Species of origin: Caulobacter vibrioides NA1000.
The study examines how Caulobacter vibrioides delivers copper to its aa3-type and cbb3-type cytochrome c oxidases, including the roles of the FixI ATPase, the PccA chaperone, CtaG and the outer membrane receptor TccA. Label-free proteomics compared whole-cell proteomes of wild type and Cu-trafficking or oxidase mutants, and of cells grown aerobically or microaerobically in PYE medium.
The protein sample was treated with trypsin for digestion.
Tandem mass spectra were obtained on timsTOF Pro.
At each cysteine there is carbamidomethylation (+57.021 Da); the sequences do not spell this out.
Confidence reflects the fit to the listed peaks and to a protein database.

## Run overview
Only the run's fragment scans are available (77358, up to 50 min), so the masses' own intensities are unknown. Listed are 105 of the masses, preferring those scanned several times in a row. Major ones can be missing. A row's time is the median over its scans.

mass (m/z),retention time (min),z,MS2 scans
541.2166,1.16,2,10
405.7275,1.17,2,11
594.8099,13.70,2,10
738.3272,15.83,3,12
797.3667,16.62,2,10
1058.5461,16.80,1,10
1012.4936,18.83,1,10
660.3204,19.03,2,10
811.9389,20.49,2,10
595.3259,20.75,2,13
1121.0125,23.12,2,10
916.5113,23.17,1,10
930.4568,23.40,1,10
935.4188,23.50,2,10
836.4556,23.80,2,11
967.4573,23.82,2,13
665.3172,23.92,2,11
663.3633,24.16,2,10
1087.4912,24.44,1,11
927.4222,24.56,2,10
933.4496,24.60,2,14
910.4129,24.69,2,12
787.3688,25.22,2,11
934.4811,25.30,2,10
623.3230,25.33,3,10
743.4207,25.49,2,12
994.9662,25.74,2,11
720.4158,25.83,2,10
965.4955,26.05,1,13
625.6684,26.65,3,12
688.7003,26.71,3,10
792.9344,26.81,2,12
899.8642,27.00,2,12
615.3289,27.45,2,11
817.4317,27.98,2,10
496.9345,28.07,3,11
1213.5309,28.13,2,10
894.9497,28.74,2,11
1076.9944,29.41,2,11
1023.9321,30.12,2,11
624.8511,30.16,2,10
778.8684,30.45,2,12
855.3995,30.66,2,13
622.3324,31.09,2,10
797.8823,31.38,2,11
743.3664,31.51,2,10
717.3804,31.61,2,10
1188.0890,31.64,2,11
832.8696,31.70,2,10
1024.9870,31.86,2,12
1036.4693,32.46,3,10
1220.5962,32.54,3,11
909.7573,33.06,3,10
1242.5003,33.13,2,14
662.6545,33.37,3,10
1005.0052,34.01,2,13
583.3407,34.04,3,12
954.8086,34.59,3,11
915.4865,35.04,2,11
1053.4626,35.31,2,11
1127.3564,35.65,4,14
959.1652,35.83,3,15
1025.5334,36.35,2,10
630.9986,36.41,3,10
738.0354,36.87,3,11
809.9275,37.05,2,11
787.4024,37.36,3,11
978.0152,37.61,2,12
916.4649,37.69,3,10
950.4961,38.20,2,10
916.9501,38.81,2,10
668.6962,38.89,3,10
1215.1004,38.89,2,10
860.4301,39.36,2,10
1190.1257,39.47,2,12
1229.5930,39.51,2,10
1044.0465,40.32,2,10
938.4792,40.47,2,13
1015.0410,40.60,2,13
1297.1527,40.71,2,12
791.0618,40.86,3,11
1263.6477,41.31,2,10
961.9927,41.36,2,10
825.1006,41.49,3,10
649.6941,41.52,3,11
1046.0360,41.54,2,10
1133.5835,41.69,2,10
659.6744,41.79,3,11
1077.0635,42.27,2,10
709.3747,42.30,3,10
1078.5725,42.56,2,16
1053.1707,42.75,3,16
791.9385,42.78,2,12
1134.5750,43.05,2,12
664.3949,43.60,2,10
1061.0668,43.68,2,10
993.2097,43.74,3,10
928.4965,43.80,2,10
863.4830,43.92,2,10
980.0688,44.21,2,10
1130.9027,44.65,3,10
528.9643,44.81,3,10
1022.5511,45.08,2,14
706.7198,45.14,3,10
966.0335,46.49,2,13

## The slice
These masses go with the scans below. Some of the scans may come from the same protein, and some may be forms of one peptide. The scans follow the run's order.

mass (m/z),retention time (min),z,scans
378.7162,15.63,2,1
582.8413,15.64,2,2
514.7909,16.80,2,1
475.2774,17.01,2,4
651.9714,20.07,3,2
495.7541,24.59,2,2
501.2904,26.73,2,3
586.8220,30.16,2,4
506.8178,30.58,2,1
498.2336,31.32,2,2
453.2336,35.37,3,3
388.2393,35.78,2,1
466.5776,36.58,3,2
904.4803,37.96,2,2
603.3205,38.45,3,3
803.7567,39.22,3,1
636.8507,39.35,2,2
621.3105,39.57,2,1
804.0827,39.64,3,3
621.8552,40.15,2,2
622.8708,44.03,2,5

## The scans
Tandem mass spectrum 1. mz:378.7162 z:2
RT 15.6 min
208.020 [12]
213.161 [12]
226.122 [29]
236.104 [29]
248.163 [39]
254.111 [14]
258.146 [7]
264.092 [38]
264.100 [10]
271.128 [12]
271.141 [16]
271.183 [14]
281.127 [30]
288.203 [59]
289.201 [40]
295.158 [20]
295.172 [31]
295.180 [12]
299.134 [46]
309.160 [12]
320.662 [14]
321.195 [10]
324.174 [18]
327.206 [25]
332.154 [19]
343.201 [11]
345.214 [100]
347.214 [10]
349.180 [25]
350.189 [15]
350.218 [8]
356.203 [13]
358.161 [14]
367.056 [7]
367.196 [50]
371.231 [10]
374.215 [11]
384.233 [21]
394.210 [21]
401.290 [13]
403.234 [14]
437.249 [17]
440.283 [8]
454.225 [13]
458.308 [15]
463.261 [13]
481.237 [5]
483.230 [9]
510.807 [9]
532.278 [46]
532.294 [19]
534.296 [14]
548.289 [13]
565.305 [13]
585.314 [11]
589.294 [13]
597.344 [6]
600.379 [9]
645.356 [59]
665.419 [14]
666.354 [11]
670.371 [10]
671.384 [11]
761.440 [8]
Assignment: none found

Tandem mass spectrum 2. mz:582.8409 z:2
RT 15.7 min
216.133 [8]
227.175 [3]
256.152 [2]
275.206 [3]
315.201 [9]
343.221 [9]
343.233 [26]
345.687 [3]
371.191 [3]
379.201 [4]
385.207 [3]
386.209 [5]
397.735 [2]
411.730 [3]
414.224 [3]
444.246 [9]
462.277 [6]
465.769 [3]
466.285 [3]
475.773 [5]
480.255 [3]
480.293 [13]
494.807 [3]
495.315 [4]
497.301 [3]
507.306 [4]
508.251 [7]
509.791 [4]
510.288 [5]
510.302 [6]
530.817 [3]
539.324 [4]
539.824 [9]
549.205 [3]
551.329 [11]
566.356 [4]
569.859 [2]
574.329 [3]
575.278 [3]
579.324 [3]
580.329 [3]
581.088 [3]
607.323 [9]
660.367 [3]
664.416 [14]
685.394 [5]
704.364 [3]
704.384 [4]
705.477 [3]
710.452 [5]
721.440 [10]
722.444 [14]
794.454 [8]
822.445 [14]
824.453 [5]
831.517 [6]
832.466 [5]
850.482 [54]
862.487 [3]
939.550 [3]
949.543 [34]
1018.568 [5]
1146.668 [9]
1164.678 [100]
Assignment: SKVEGIAHPVK, 0.99
From: Histidinol-phosphate aminotransferase 1 (hisC1, Q9A671)
Annotated peaks: prec at 1164.68, y8 at 850.48, y9 at 949.54, y3 at 343.23, b8 at 822.45, y6 at 664.42, y4 at 480.29, y5 at 551.33, y7 at 721.44, b3 at 315.20, b4 at 444.25, b2 at 216.13, a8 at 794.45, y8-H2O at 832.47, b10 2+ 13C at 510.29, b10 at 1018.57, b7 at 685.39, y10 2+ at 539.32, b10 2+ at 509.79, b8 2+ at 411.73, internal-EGIA at 371.19, y10-NH3 2+ at 530.82, prec-NH3 2+ at 574.33

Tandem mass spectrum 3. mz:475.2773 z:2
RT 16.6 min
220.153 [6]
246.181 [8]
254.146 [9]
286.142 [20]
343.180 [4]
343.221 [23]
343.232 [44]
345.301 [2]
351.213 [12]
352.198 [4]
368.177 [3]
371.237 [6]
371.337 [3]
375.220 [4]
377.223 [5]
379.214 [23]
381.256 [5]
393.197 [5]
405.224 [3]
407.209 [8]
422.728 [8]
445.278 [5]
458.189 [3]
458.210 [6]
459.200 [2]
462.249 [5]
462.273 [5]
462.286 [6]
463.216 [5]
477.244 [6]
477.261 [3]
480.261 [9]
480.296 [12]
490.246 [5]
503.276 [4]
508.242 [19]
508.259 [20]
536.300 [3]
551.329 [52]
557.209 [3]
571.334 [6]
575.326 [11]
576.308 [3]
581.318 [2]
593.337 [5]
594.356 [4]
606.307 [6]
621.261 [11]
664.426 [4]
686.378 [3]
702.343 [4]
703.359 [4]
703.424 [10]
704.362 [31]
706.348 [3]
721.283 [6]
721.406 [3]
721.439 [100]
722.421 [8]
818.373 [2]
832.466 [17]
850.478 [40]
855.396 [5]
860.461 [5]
Against scan 2, this peptide measures about 215.13 Da lighter. The peaks in common include scan 2's y3, y4, y5, y6, y7 and y8.
Assignment: VEGIAHPVK, 0.99
From: Histidinol-phosphate aminotransferase 1 (hisC1, Q9A671)
Annotated peaks: y7 at 721.44, y5 at 551.33, y3 at 343.23, y8 at 850.48, b7 at 704.36, b3 at 286.14, y8-H2O at 832.47, y4 at 480.30, y2 at 246.18, y4-H2O at 462.29, y6 at 664.43, internal-AHPV at 405.22

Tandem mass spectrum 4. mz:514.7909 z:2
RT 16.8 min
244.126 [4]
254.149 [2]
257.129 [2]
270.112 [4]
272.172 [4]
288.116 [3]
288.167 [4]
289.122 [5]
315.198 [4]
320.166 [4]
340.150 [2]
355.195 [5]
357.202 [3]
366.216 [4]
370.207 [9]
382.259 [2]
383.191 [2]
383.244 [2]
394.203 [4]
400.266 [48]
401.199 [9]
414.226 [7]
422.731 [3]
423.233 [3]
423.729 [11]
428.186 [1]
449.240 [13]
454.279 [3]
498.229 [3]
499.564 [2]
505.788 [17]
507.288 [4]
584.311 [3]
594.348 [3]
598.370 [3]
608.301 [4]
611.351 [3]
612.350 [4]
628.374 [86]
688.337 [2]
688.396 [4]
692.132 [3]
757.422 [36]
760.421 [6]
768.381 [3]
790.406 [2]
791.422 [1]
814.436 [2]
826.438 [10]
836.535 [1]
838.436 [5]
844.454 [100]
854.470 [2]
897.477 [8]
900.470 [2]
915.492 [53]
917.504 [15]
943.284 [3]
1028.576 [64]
Assignment: IASELDKPR, 0.99
From: DNA polymerase IV (dinB, Q9A5I1)
Annotated peaks: y7 at 844.45, y5 at 628.37, prec at 1028.58, y8 at 915.49, y3 at 400.27, b7 at 757.42, prec-H2O 2+ at 505.79, y8-H2O 2+ at 449.24, y7-H2O at 826.44, b7-H2O 2+ at 370.21, b4 at 401.20, y8-H2O at 897.48, y2 at 272.17, y7 2+ 13C at 423.23, y7 2+ at 422.73, y5-NH3 at 611.35, b3-H2O at 254.15, y3-H2O at 382.26, b4-H2O at 383.19, b8 at 854.47, y3-NH3 at 383.24

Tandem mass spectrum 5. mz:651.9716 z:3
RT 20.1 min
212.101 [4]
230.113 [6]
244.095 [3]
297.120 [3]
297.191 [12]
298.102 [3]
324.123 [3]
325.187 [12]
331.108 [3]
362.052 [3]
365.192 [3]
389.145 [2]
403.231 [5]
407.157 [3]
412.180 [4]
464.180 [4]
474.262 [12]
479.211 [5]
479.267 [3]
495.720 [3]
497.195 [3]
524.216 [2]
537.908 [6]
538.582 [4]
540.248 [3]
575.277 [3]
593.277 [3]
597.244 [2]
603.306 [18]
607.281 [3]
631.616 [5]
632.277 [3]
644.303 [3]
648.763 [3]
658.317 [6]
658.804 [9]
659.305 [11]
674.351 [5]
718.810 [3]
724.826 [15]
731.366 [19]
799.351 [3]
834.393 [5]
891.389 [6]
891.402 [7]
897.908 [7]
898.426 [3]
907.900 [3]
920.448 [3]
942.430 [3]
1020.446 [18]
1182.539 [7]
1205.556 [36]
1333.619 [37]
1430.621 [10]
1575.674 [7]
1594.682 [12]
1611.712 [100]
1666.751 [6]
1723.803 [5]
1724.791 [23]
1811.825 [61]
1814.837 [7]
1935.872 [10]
Assignment: AASLYDQGKECGAEANAAK, 0.99
From: Acyl-CoA dehydrogenase (CCNA_02413, A0A0H3CC12)
Annotated peaks: y15 at 1611.71, y17 at 1811.83, y13 at 1333.62, y12 at 1205.56, y16 at 1724.79, y8 at 731.37, y6 at 603.31, y10 at 1020.45, y14 2+ at 724.83, y15-NH3 at 1594.68, y5 at 474.26, b4-H2O at 325.19, y13-NH3 2+ 13C at 659.31, y14-H2O at 1430.62, y13-NH3 2+ at 658.80, y9 at 891.40, y17-NH3 2+ at 897.91, b3 at 230.11, y13-H2O 2+ at 658.32, y7 at 674.35, y4 at 403.23, internal-SLYD at 479.21, internal-YDQG at 464.18, b3-H2O at 212.10, internal-DQ at 244.10, b12-NH3 2+ at 632.28, internal-YDQ at 407.16

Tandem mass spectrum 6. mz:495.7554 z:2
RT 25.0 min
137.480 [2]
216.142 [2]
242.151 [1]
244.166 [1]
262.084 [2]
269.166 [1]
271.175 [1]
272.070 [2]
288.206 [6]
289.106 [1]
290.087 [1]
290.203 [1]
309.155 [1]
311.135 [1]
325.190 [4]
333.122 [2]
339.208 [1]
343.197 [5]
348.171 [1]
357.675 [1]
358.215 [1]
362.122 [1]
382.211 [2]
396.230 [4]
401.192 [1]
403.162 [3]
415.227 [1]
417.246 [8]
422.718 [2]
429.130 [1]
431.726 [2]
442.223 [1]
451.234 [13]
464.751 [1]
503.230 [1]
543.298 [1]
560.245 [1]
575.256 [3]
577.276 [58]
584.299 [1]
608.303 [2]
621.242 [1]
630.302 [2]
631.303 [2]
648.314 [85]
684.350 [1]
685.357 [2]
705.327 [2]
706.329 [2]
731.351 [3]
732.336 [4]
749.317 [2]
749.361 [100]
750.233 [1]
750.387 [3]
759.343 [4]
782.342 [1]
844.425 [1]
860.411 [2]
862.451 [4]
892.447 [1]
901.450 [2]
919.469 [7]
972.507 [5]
Assignment: AGLTACELR, 0.99
From: ArsR family/SAM-dependent transcriptional regulator (CCNA_02225, A0A0H3C9V6)
Annotated peaks: y6 at 749.36, y5 at 648.31, y4 at 577.28, y8-H2O 2+ at 451.23, y3 at 417.25, y8 at 919.47, y2 at 288.21, b4 at 343.20, y7 at 862.45, b4-H2O at 325.19, y6-NH3 at 732.34, y6-H2O at 731.35, internal-CEL at 403.16, y8-H2O at 901.45, y5-H2O at 630.30, y7 2+ at 431.73, internal-TAC at 333.12, y7-H2O 2+ at 422.72, y2-NH3 at 271.18, y4-NH3 at 560.25, b3 at 242.15

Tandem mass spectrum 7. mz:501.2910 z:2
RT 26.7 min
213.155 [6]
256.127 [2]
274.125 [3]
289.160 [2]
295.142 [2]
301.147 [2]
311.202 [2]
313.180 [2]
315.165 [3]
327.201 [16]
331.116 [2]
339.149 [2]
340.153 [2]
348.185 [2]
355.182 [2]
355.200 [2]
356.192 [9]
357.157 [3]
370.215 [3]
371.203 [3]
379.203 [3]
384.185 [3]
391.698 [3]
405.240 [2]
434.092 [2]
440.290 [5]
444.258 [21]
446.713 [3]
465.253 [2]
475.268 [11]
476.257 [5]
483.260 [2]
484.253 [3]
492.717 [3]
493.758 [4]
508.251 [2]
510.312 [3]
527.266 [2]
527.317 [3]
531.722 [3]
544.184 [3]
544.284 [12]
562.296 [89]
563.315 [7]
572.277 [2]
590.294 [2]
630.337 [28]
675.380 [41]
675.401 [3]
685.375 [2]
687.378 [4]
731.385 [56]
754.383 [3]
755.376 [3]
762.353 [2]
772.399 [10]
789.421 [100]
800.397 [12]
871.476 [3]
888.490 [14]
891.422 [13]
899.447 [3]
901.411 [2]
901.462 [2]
Assignment: IVNISSVGGR, 0.99
From: 11-cis retinol dehydrogenase (CCNA_02954, A0A0H3CB30)
Annotated peaks: y8 at 789.42, y6 at 562.30, y7 at 675.38, b3 at 327.20, y9 at 888.49, y6-H2O at 544.28, y5 at 475.27, y8-NH3 at 772.40, b4 at 440.29, b5 at 527.32, y9-NH3 at 871.48, y4-NH3 at 371.20, internal-NIS at 315.17, y3 at 289.16

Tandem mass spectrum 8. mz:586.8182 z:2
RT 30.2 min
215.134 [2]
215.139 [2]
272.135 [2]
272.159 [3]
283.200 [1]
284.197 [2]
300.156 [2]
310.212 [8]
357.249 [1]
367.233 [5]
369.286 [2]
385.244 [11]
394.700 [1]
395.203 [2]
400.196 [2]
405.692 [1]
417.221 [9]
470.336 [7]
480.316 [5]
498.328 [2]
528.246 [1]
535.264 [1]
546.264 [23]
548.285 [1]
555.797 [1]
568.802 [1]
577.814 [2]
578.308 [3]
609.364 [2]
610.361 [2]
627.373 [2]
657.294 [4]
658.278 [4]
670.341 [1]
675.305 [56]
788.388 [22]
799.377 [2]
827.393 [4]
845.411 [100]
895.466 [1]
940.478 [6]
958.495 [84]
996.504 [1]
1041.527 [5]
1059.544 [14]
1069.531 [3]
Assignment: ITIGLEEQNR, 0.99
From: Histidinol-phosphate aminotransferase 1 (hisC1, Q9A671)
Annotated peaks: y7 at 845.41, y8 at 958.50, y5 at 675.31, y4 at 546.26, y6 at 788.39, y9 at 1059.54, b4 at 385.24, y3 at 417.22, b3-H2O at 310.21, a5 at 470.34, y8-H2O at 940.48, b4-H2O at 367.23, b5-H2O at 480.32, y9-H2O at 1041.53, y7-H2O at 827.39, y5-H2O at 657.29, y5-NH3 at 658.28, internal-TIG at 272.16, prec-NH3 2+ at 578.31, prec-H2O 2+ at 577.81, b6 at 627.37, b2 at 215.14, internal-IGL at 284.20, y3-NH3 at 400.20, b5 at 498.33, internal-GLE at 300.16, y2-NH3 at 272.14, b6-H2O at 609.36, y6 2+ at 394.70, a4 at 357.25

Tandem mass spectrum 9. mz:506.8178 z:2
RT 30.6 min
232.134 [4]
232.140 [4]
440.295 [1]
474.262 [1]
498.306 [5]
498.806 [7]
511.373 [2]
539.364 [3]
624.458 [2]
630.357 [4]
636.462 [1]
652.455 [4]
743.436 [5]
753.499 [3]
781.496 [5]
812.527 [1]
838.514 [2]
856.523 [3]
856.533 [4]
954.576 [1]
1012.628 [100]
Assignment: RLLGVLEGR, 0.99
From: Glutathione S-transferase (CCNA_01376, A0A0H3C976)
Annotated peaks: prec at 1012.63, prec-NH3 2+ at 498.31, b7 at 781.50, y7 at 743.44, b6 at 652.46, y6 at 630.36, y2 at 232.14, b5 at 539.36, a7 at 753.50, y8 at 856.52, a5 at 511.37, a6 at 624.46, b8 at 838.51, y4 at 474.26, b4 at 440.30

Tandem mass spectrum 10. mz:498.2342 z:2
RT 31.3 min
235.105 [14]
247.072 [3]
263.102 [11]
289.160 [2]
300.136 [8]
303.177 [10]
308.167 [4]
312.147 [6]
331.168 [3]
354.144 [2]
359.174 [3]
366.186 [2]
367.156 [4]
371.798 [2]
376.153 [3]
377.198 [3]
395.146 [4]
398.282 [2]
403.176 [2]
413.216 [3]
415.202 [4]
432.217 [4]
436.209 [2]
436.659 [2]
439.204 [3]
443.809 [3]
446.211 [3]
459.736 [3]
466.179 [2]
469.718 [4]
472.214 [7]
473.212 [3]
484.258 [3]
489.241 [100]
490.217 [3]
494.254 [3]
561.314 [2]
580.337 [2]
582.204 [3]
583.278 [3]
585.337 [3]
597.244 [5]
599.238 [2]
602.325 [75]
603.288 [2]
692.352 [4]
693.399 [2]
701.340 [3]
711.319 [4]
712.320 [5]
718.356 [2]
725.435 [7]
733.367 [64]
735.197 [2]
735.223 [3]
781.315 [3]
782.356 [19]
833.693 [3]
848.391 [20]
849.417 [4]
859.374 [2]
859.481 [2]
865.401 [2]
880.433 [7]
Assignment: FDRDGETR, 0.50 or another sequence or form, 0.50
From: Phosphatidylinositol kinase (B7Z12_18255, A0A258CUM2), if the peptide is right
Annotated peaks: y6 at 733.37, y7 at 848.39, a2 at 235.11, b2 at 263.10

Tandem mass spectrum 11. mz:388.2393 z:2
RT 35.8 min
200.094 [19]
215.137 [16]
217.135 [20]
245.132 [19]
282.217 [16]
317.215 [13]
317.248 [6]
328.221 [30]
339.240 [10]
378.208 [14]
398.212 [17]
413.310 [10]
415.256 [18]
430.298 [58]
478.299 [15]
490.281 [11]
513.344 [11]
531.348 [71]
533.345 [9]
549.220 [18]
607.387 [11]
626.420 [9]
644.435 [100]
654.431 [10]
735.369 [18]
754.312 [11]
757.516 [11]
Assignment: MLTLLGK, 0.99
From: ArsR family/SAM-dependent transcriptional regulator (CCNA_02225, A0A0H3C9V6)
Annotated peaks: y6 at 644.44, y5 at 531.35, y4 at 430.30, internal-LTL at 328.22, a2 at 217.14, b2 at 245.13, internal-LT at 215.14, y3 at 317.22, y5-H2O at 513.34, y6-H2O at 626.42

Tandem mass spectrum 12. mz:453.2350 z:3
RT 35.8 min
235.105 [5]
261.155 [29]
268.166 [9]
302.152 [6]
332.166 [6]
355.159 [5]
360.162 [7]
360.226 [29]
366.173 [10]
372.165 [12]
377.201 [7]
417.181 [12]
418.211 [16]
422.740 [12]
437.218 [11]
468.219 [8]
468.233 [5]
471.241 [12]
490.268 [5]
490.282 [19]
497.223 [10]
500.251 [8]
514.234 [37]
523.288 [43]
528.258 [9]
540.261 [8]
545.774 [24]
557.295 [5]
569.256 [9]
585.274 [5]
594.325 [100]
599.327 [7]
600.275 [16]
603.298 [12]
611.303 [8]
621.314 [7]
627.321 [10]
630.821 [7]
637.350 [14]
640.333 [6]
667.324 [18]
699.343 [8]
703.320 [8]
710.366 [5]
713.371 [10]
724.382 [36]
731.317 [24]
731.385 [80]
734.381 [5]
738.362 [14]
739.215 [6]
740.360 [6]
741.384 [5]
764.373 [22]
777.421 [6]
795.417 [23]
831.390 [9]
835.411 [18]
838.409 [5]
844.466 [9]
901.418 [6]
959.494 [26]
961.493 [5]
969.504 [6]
Assignment: PGIMDIHAYVGGK, 0.99
From: Histidinol-phosphate aminotransferase 1 (hisC1, Q9A671)
Annotated peaks: y6 at 594.33, y7 at 731.39, y5 at 523.29, b5 at 514.23, y3 at 261.16, y4 at 360.23, y9 at 959.49, y10 2+ at 545.77, b7 at 764.37, b8 at 835.41, b8 2+ at 418.21, y8 2+ at 422.74, y9-H2O 2+ at 471.24, internal-GIMD at 417.18, internal-HAY at 372.17, internal-DIHA at 437.22, b6 at 627.32, b3 at 268.17, y8 at 844.47, b10-H2O 2+ at 540.26, a6 at 599.33, y12 2+ at 630.82, internal-IMD at 360.16, internal-GIM at 302.15

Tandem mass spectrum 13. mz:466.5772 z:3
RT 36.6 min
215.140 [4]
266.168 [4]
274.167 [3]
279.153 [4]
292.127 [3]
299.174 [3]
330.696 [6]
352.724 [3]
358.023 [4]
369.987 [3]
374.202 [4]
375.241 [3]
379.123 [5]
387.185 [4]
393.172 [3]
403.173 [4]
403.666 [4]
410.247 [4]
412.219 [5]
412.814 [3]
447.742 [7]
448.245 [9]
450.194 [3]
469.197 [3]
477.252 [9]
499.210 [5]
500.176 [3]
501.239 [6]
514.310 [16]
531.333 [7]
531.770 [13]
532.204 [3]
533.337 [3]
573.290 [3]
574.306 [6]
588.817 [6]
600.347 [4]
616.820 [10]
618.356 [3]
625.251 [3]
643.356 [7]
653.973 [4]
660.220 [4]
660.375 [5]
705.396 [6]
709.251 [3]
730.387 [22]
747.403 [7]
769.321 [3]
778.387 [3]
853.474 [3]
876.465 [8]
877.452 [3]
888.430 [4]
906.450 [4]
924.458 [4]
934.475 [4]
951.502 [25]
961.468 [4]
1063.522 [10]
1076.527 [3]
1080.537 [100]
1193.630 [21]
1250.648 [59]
Assignment: FGLEGFSESLRR, 0.99
From: 11-cis retinol dehydrogenase (CCNA_02954, A0A0H3CB30)
Annotated peaks: y9 at 1080.54, y11 at 1250.65, y8 at 951.50, y6-NH3 at 730.39, y10 at 1193.63, y4-NH3 at 514.31, y9-H2O 2+ at 531.77, y11-H2O 2+ at 616.82, y9-NH3 at 1063.52, y7-H2O at 876.47, y7 2+ at 447.74, y4 at 531.33, y6 at 747.40, y5-NH3 at 643.36, y5 2+ at 330.70, y5 at 660.38, y8-NH3 at 934.48, y4 2+ at 266.17, y6 2+ at 374.20, internal-GFS at 292.13, y7-NH3 at 877.45

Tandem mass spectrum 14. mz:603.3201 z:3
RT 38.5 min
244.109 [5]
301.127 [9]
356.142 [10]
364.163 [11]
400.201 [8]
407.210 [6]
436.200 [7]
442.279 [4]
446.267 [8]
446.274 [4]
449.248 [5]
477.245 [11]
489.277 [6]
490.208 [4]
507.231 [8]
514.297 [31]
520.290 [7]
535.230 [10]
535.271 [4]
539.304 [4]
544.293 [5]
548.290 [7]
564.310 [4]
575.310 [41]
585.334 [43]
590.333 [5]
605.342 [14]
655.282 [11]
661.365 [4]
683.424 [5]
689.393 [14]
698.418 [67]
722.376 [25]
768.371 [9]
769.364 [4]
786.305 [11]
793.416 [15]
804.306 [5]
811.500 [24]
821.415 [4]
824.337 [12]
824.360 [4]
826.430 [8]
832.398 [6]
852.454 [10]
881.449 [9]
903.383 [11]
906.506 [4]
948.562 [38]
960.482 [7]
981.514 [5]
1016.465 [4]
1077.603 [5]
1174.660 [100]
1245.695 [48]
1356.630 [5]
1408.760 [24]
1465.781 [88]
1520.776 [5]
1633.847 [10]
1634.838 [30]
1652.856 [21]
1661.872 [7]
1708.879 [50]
Assignment: VGWGYAPEHIIAPIER, 0.99
From: Histidinol-phosphate aminotransferase 1 (hisC1, Q9A671)
Annotated peaks: y10 at 1174.66, y13 at 1465.78, y6 at 698.42, y15 at 1708.88, y11 at 1245.70, y5 at 585.33, y8 at 948.56, y4 at 514.30, y14-NH3 at 1634.84, y12 at 1408.76, y7 at 811.50, internal-PEHI at 477.25, internal-PEH at 364.16, b15 at 1633.85, b4 at 400.20, y14 2+ at 826.43, y9 at 1077.60, internal-GW at 244.11, internal-PEHII at 590.33, y9 2+ at 539.30, internal-PEHIIA at 661.37
Probable second peptide in the scan: YHDVDSSVLAFEIASR, charge 3, m/z 603.63; its peaks: b2 at 301.13, y4 at 446.27, y5 at 575.31, y7 at 793.42, b8 at 903.38, y8 at 906.51, b9 at 1016.47

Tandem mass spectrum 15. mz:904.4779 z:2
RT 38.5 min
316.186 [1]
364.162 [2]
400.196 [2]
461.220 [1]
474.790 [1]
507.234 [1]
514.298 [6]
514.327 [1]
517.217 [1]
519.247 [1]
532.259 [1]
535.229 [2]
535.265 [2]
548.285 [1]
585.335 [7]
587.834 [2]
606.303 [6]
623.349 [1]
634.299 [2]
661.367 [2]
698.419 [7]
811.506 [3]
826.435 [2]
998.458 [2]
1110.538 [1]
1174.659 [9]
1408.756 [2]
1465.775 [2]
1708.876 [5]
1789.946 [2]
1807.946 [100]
Same neutral mass as scan 14, in a different charge state and at about the same time. Shared peaks include scan 14's y5, y6, y7, y10, y12, y13, y14 2+ and y15.
Assignment: VGWGYAPEHIIAPIER, 0.99
From: Histidinol-phosphate aminotransferase 1 (hisC1, Q9A671)
Annotated peaks: prec at 1807.95, y10 at 1174.66, y6 at 698.42, y5 at 585.34, a6 at 606.30, y4 at 514.30, y15 at 1708.88, y7 at 811.51, y10 2+ at 587.83, internal-PEHIIA at 661.37, y12 at 1408.76, internal-PEH at 364.16, b6 at 634.30, y14 2+ at 826.44, b4 at 400.20, y13 at 1465.78, y11 2+ at 623.35, b10 at 1110.54, y8 2+ at 474.79

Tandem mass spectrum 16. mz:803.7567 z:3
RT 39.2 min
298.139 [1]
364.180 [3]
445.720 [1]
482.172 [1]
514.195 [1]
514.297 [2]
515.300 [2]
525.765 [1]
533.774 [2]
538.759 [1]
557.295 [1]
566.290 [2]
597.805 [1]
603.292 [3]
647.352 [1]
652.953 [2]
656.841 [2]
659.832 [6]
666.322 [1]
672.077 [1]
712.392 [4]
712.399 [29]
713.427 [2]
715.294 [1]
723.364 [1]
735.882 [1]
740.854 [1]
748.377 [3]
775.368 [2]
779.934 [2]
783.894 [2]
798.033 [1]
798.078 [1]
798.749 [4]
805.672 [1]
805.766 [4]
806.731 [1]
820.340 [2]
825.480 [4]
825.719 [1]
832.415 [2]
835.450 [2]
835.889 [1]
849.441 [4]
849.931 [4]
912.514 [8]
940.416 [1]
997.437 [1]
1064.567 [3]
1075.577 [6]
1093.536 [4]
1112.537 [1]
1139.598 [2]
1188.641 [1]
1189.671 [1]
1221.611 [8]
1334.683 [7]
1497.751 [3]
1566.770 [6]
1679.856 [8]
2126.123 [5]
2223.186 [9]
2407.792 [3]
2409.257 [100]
Assignment: WPAERPDQIQLYSLPTPNGVK, 0.90
From: Glutathione S-transferase (CCNA_01376, A0A0H3C976)
Annotated peaks: prec at 2409.26, y7 at 712.40, y20 at 2223.19, y9 at 912.51, b14-H2O at 1679.86, b10 at 1221.61, b11 at 1334.68, b13-H2O at 1566.77, y10 at 1075.58, y19 at 2126.12, y8 at 825.48, b14 2+ at 849.44, b9 at 1093.54, b12 at 1497.75, b13-H2O 2+ at 783.89, internal-PTPNGV at 566.29, y5 at 514.30, b9-NH3 2+ at 538.76, prec-NH3 3+ at 798.08, internal-PAERPD at 666.32, b12-NH3 2+ at 740.85, internal-PAE at 298.14

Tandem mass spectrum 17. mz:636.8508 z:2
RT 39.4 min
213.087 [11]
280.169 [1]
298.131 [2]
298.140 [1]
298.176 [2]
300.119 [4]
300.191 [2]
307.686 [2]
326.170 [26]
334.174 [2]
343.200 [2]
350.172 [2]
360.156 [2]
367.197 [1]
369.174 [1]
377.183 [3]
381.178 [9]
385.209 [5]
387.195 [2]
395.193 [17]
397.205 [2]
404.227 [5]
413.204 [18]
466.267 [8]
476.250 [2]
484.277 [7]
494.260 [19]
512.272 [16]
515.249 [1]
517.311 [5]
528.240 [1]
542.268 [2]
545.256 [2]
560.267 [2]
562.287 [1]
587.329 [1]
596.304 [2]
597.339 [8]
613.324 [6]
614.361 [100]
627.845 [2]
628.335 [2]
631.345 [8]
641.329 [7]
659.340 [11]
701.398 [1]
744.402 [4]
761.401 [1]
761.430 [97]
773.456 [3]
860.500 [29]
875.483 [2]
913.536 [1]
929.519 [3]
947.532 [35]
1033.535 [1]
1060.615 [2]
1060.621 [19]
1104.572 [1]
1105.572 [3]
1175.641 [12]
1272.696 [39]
Assignment: PDLSVFPITQR, 0.99
From: Glutathione S-transferase (CCNA_01376, A0A0H3C976)
Annotated peaks: y5 at 614.36, y6 at 761.43, prec at 1272.70, y8 at 947.53, y7 at 860.50, b3 at 326.17, b5-H2O at 494.26, b4 at 413.20, b4-H2O at 395.19, b5 at 512.27, y10 at 1175.64, b2 at 213.09, b6 at 659.34, y5-NH3 at 597.34, a6 at 631.35, a5 at 484.28, b6-H2O at 641.33, y4 at 517.31, y3 at 404.23, a4 at 385.21, y6-NH3 at 744.40, y8-H2O at 929.52, internal-LSV at 300.19, internal-ITQ at 343.20, prec-H2O 2+ at 627.85, a3 at 298.18, y9 at 1060.62, y3-NH3 at 387.20, internal-SVF at 334.17, prec-NH3 2+ at 628.34, y5 2+ at 307.69

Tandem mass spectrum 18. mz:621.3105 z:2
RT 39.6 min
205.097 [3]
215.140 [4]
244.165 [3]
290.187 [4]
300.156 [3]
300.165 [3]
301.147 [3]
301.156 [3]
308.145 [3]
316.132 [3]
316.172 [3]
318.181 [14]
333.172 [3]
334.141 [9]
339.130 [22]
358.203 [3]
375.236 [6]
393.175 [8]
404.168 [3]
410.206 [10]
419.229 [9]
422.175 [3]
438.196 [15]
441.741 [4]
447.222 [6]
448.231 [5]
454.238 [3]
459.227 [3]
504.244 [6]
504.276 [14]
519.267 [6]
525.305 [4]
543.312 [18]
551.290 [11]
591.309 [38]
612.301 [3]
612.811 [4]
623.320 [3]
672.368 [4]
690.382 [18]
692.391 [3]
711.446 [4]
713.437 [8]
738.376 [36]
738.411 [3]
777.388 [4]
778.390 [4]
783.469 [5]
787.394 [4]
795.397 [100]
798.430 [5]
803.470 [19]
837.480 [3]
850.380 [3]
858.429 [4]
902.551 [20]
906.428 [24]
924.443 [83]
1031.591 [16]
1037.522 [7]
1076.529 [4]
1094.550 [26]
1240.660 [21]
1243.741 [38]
Against scan 13, the neutral mass is about 156.10 Da lighter. Shifted by that mass: that scan's y4 to 375.24 (y3 here), y5 to 504.28 (y4 here), y6 to 591.31 (y5 here), y8 to 795.40 (y7 here), y9 to 924.44 (y8 here).
Assignment: FGLEGFSESLR, 0.99
From: 11-cis retinol dehydrogenase (CCNA_02954, A0A0H3CB30)
Annotated peaks: y7 at 795.40, y8 at 924.44, y5 at 591.31, y6 at 738.38, y10 at 1094.55, y8-H2O at 906.43, b3 at 318.18, y4 at 504.28, internal-EGF at 334.14, a4 at 419.23, y9 at 1037.52, y9 2+ at 519.27, b4 at 447.22, b5 at 504.24, y3 at 375.24, a3 at 290.19, y7-H2O at 777.39, y10-H2O at 1076.53, b2 at 205.10, y3-NH3 at 358.20, prec-H2O 2+ at 612.30, internal-GLE at 300.16, b3-H2O at 300.17

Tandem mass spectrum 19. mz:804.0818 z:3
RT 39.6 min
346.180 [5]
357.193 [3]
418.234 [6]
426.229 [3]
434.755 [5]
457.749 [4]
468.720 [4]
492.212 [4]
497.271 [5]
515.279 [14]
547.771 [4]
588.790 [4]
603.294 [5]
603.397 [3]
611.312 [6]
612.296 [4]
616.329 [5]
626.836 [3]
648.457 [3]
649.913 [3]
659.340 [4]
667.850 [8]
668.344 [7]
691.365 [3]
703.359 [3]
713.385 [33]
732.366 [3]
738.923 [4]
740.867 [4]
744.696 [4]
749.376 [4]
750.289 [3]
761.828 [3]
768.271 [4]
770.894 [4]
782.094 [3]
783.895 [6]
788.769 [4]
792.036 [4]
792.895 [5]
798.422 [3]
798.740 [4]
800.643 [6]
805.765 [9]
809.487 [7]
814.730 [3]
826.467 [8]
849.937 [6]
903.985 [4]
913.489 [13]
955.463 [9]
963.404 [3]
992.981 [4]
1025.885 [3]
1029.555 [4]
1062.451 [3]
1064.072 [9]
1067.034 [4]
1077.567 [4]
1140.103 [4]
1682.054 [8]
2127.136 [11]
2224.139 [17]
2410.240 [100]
Relative to scan 16, this peptide measures about 0.98 Da heavier. Moved by the same mass: that scan's y5 to 515.28, y7 to 713.39, y8 to 826.47, y9 to 913.49, y19 to 2127.14.
Assignment: WPAERPDQIQLYSLPTPN(+0.98)GVK, 0.65 or another sequence or form, 0.35
From: Glutathione S-transferase (CCNA_01376, A0A0H3C976), if the peptide is right
Annotated peaks: prec at 2410.24, y7 at 713.39, y20 at 2224.14, y5 at 515.28, y9 at 913.49, y19 at 2127.14, y19 2+ at 1064.07, y8 at 826.47, b11 2+ at 667.85, y4 at 418.23, b13-H2O 2+ at 783.90, b10 2+ at 611.31, y6 at 616.33, b13 2+ at 792.90, b12 2+ at 749.38, b11-NH3 2+ at 659.34, b12-NH3 2+ at 740.87, y7 2+ at 357.19, prec-NH3 3+ at 798.42

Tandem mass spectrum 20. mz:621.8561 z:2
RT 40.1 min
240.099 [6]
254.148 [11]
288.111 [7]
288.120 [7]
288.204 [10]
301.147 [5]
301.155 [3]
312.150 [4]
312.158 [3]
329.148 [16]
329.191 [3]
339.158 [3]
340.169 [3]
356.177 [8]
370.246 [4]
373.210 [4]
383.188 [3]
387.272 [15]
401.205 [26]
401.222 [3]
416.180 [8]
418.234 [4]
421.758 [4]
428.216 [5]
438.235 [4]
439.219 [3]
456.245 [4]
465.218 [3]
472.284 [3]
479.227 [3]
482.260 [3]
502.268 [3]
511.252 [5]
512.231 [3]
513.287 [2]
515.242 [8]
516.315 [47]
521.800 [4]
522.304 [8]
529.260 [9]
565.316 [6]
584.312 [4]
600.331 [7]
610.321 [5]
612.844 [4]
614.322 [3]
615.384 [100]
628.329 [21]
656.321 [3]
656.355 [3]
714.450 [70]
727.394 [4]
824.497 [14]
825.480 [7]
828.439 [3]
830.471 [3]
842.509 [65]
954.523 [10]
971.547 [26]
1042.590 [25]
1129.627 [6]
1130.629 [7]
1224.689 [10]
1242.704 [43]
Assignment: LSAEQVVEVLR, 0.99
From: ArsR family/SAM-dependent transcriptional regulator (CCNA_02225, A0A0H3C9V6)
Annotated peaks: y5 at 615.38, y6 at 714.45, y7 at 842.51, y4 at 516.32, prec at 1242.70, b4 at 401.21, y8 at 971.55, y9 at 1042.59, b6 at 628.33, internal-AEQ at 329.15, y3 at 387.27, y7-H2O at 824.50, b3-H2O at 254.15, y2 at 288.20, y8-NH3 at 954.52, b5 at 529.26, internal-SAEQ at 416.18, y10 13C at 1130.63, y7-NH3 at 825.48, internal-SAE at 288.12, y10 2+ at 565.32, y10 at 1129.63, internal-AEQV at 428.22, b6-H2O at 610.32, b5-H2O at 511.25, prec-H2O 2+ at 612.84, y9 2+ at 521.80, a4 at 373.21, internal-EQVV at 456.25, b7 at 727.39, y7 2+ at 421.76, y3-NH3 at 370.25, b5-NH3 at 512.23, b4-H2O at 383.19, y9-NH3 2+ at 513.29

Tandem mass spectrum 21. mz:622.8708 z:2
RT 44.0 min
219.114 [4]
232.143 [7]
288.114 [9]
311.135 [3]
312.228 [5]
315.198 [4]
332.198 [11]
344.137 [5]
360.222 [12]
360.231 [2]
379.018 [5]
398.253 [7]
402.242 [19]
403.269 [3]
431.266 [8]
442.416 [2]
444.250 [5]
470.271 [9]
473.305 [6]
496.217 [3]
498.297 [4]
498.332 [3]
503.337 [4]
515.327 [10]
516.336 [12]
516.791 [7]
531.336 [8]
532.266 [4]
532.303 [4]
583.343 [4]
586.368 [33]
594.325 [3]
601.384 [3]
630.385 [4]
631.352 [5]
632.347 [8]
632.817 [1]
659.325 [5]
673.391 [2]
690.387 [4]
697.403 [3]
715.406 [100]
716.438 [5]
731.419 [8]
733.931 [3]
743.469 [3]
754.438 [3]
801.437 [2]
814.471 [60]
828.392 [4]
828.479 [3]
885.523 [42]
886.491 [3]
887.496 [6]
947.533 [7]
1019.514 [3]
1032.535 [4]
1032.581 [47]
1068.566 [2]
Assignment: VLFAVEAIGLGR, 0.99
From: Acyl-CoA dehydrogenase (CCNA_02413, A0A0H3CC12)
Annotated peaks: y7 at 715.41, y8 at 814.47, y10 at 1032.58, y9 at 885.52, y6 at 586.37, y4 at 402.24, internal-LFA at 332.20, y5 at 515.33, b4 at 431.27, y2 at 232.14, y10 2+ at 516.79, internal-FA at 219.11, y5-NH3 at 498.30, y7-H2O at 697.40, a4 at 403.27, b3 at 360.23

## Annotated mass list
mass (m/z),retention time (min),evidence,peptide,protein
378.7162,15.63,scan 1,unknown,-
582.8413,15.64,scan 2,SKVEGIAHPVK,hisC1
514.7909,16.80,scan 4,IASELDKPR,dinB
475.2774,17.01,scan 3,VEGIAHPVK,hisC1
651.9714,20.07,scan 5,AASLYDQGKECGAEANAAK,Acyl-CoA dehydrogenase (A0A0H3CC12)
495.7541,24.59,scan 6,AGLTACELR,ArsR family/SAM-dependent transcriptional regulator (A0A0H3C9V6)
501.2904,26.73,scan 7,IVNISSVGGR,11-cis retinol dehydrogenase (A0A0H3CB30)
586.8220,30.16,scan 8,ITIGLEEQNR,hisC1
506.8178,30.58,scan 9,RLLGVLEGR,Glutathione S-transferase (A0A0H3C976)
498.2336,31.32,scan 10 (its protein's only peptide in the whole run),FDRDGETR (uncertain),"Phosphatidylinositol kinase (A0A258CUM2), if the peptide is right (rests on one peptide)"
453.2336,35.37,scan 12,PGIMDIHAYVGGK,hisC1
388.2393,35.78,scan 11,MLTLLGK,ArsR family/SAM-dependent transcriptional regulator (A0A0H3C9V6)
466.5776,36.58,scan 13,FGLEGFSESLRR,11-cis retinol dehydrogenase (A0A0H3CB30)
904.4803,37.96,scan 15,VGWGYAPEHIIAPIER,hisC1
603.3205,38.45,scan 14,VGWGYAPEHIIAPIER,hisC1
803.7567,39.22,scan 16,WPAERPDQIQLYSLPTPNGVK,Glutathione S-transferase (A0A0H3C976)
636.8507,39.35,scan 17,PDLSVFPITQR,Glutathione S-transferase (A0A0H3C976)
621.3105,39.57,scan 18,FGLEGFSESLR,11-cis retinol dehydrogenase (A0A0H3CB30)
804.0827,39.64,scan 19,WPAERPDQIQLYSLPTPN(+0.98)GVK (uncertain),"Glutathione S-transferase (A0A0H3C976), if the peptide is right"
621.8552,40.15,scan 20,LSAEQVVEVLR,ArsR family/SAM-dependent transcriptional regulator (A0A0H3C9V6)
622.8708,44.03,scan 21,VLFAVEAIGLGR,Acyl-CoA dehydrogenase (A0A0H3CC12)

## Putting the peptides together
- Scans 2, 3, 8, 12, 14 and 15: 5 peptides of Histidinol-phosphate aminotransferase 1 (hisC1, Q9A671). These scans cover residues 4-27, 225-240 and 338-347 of its 359 residues.
- Scans 5 and 21: 2 peptides of Acyl-CoA dehydrogenase (CCNA_02413, A0A0H3CC12). These scans cover residues 247-258 and 305-323 of its 387 residues.
- Scans 6, 11 and 20: 3 peptides of ArsR family/SAM-dependent transcriptional regulator (CCNA_02225, A0A0H3C9V6). These scans cover residues 3-13, 166-172 and 197-205 of its 325 residues.
- Scans 7, 13 and 18: 3 peptides of 11-cis retinol dehydrogenase (CCNA_02954, A0A0H3CB30). These scans cover residues 139-148 and 162-173 of its 283 residues.
- Scans 9, 16 and 17: 3 peptides of Glutathione S-transferase (CCNA_01376, A0A0H3C976). These scans cover residues 2-33 and 159-167 of its 234 residues. Scan 19 may belong here too.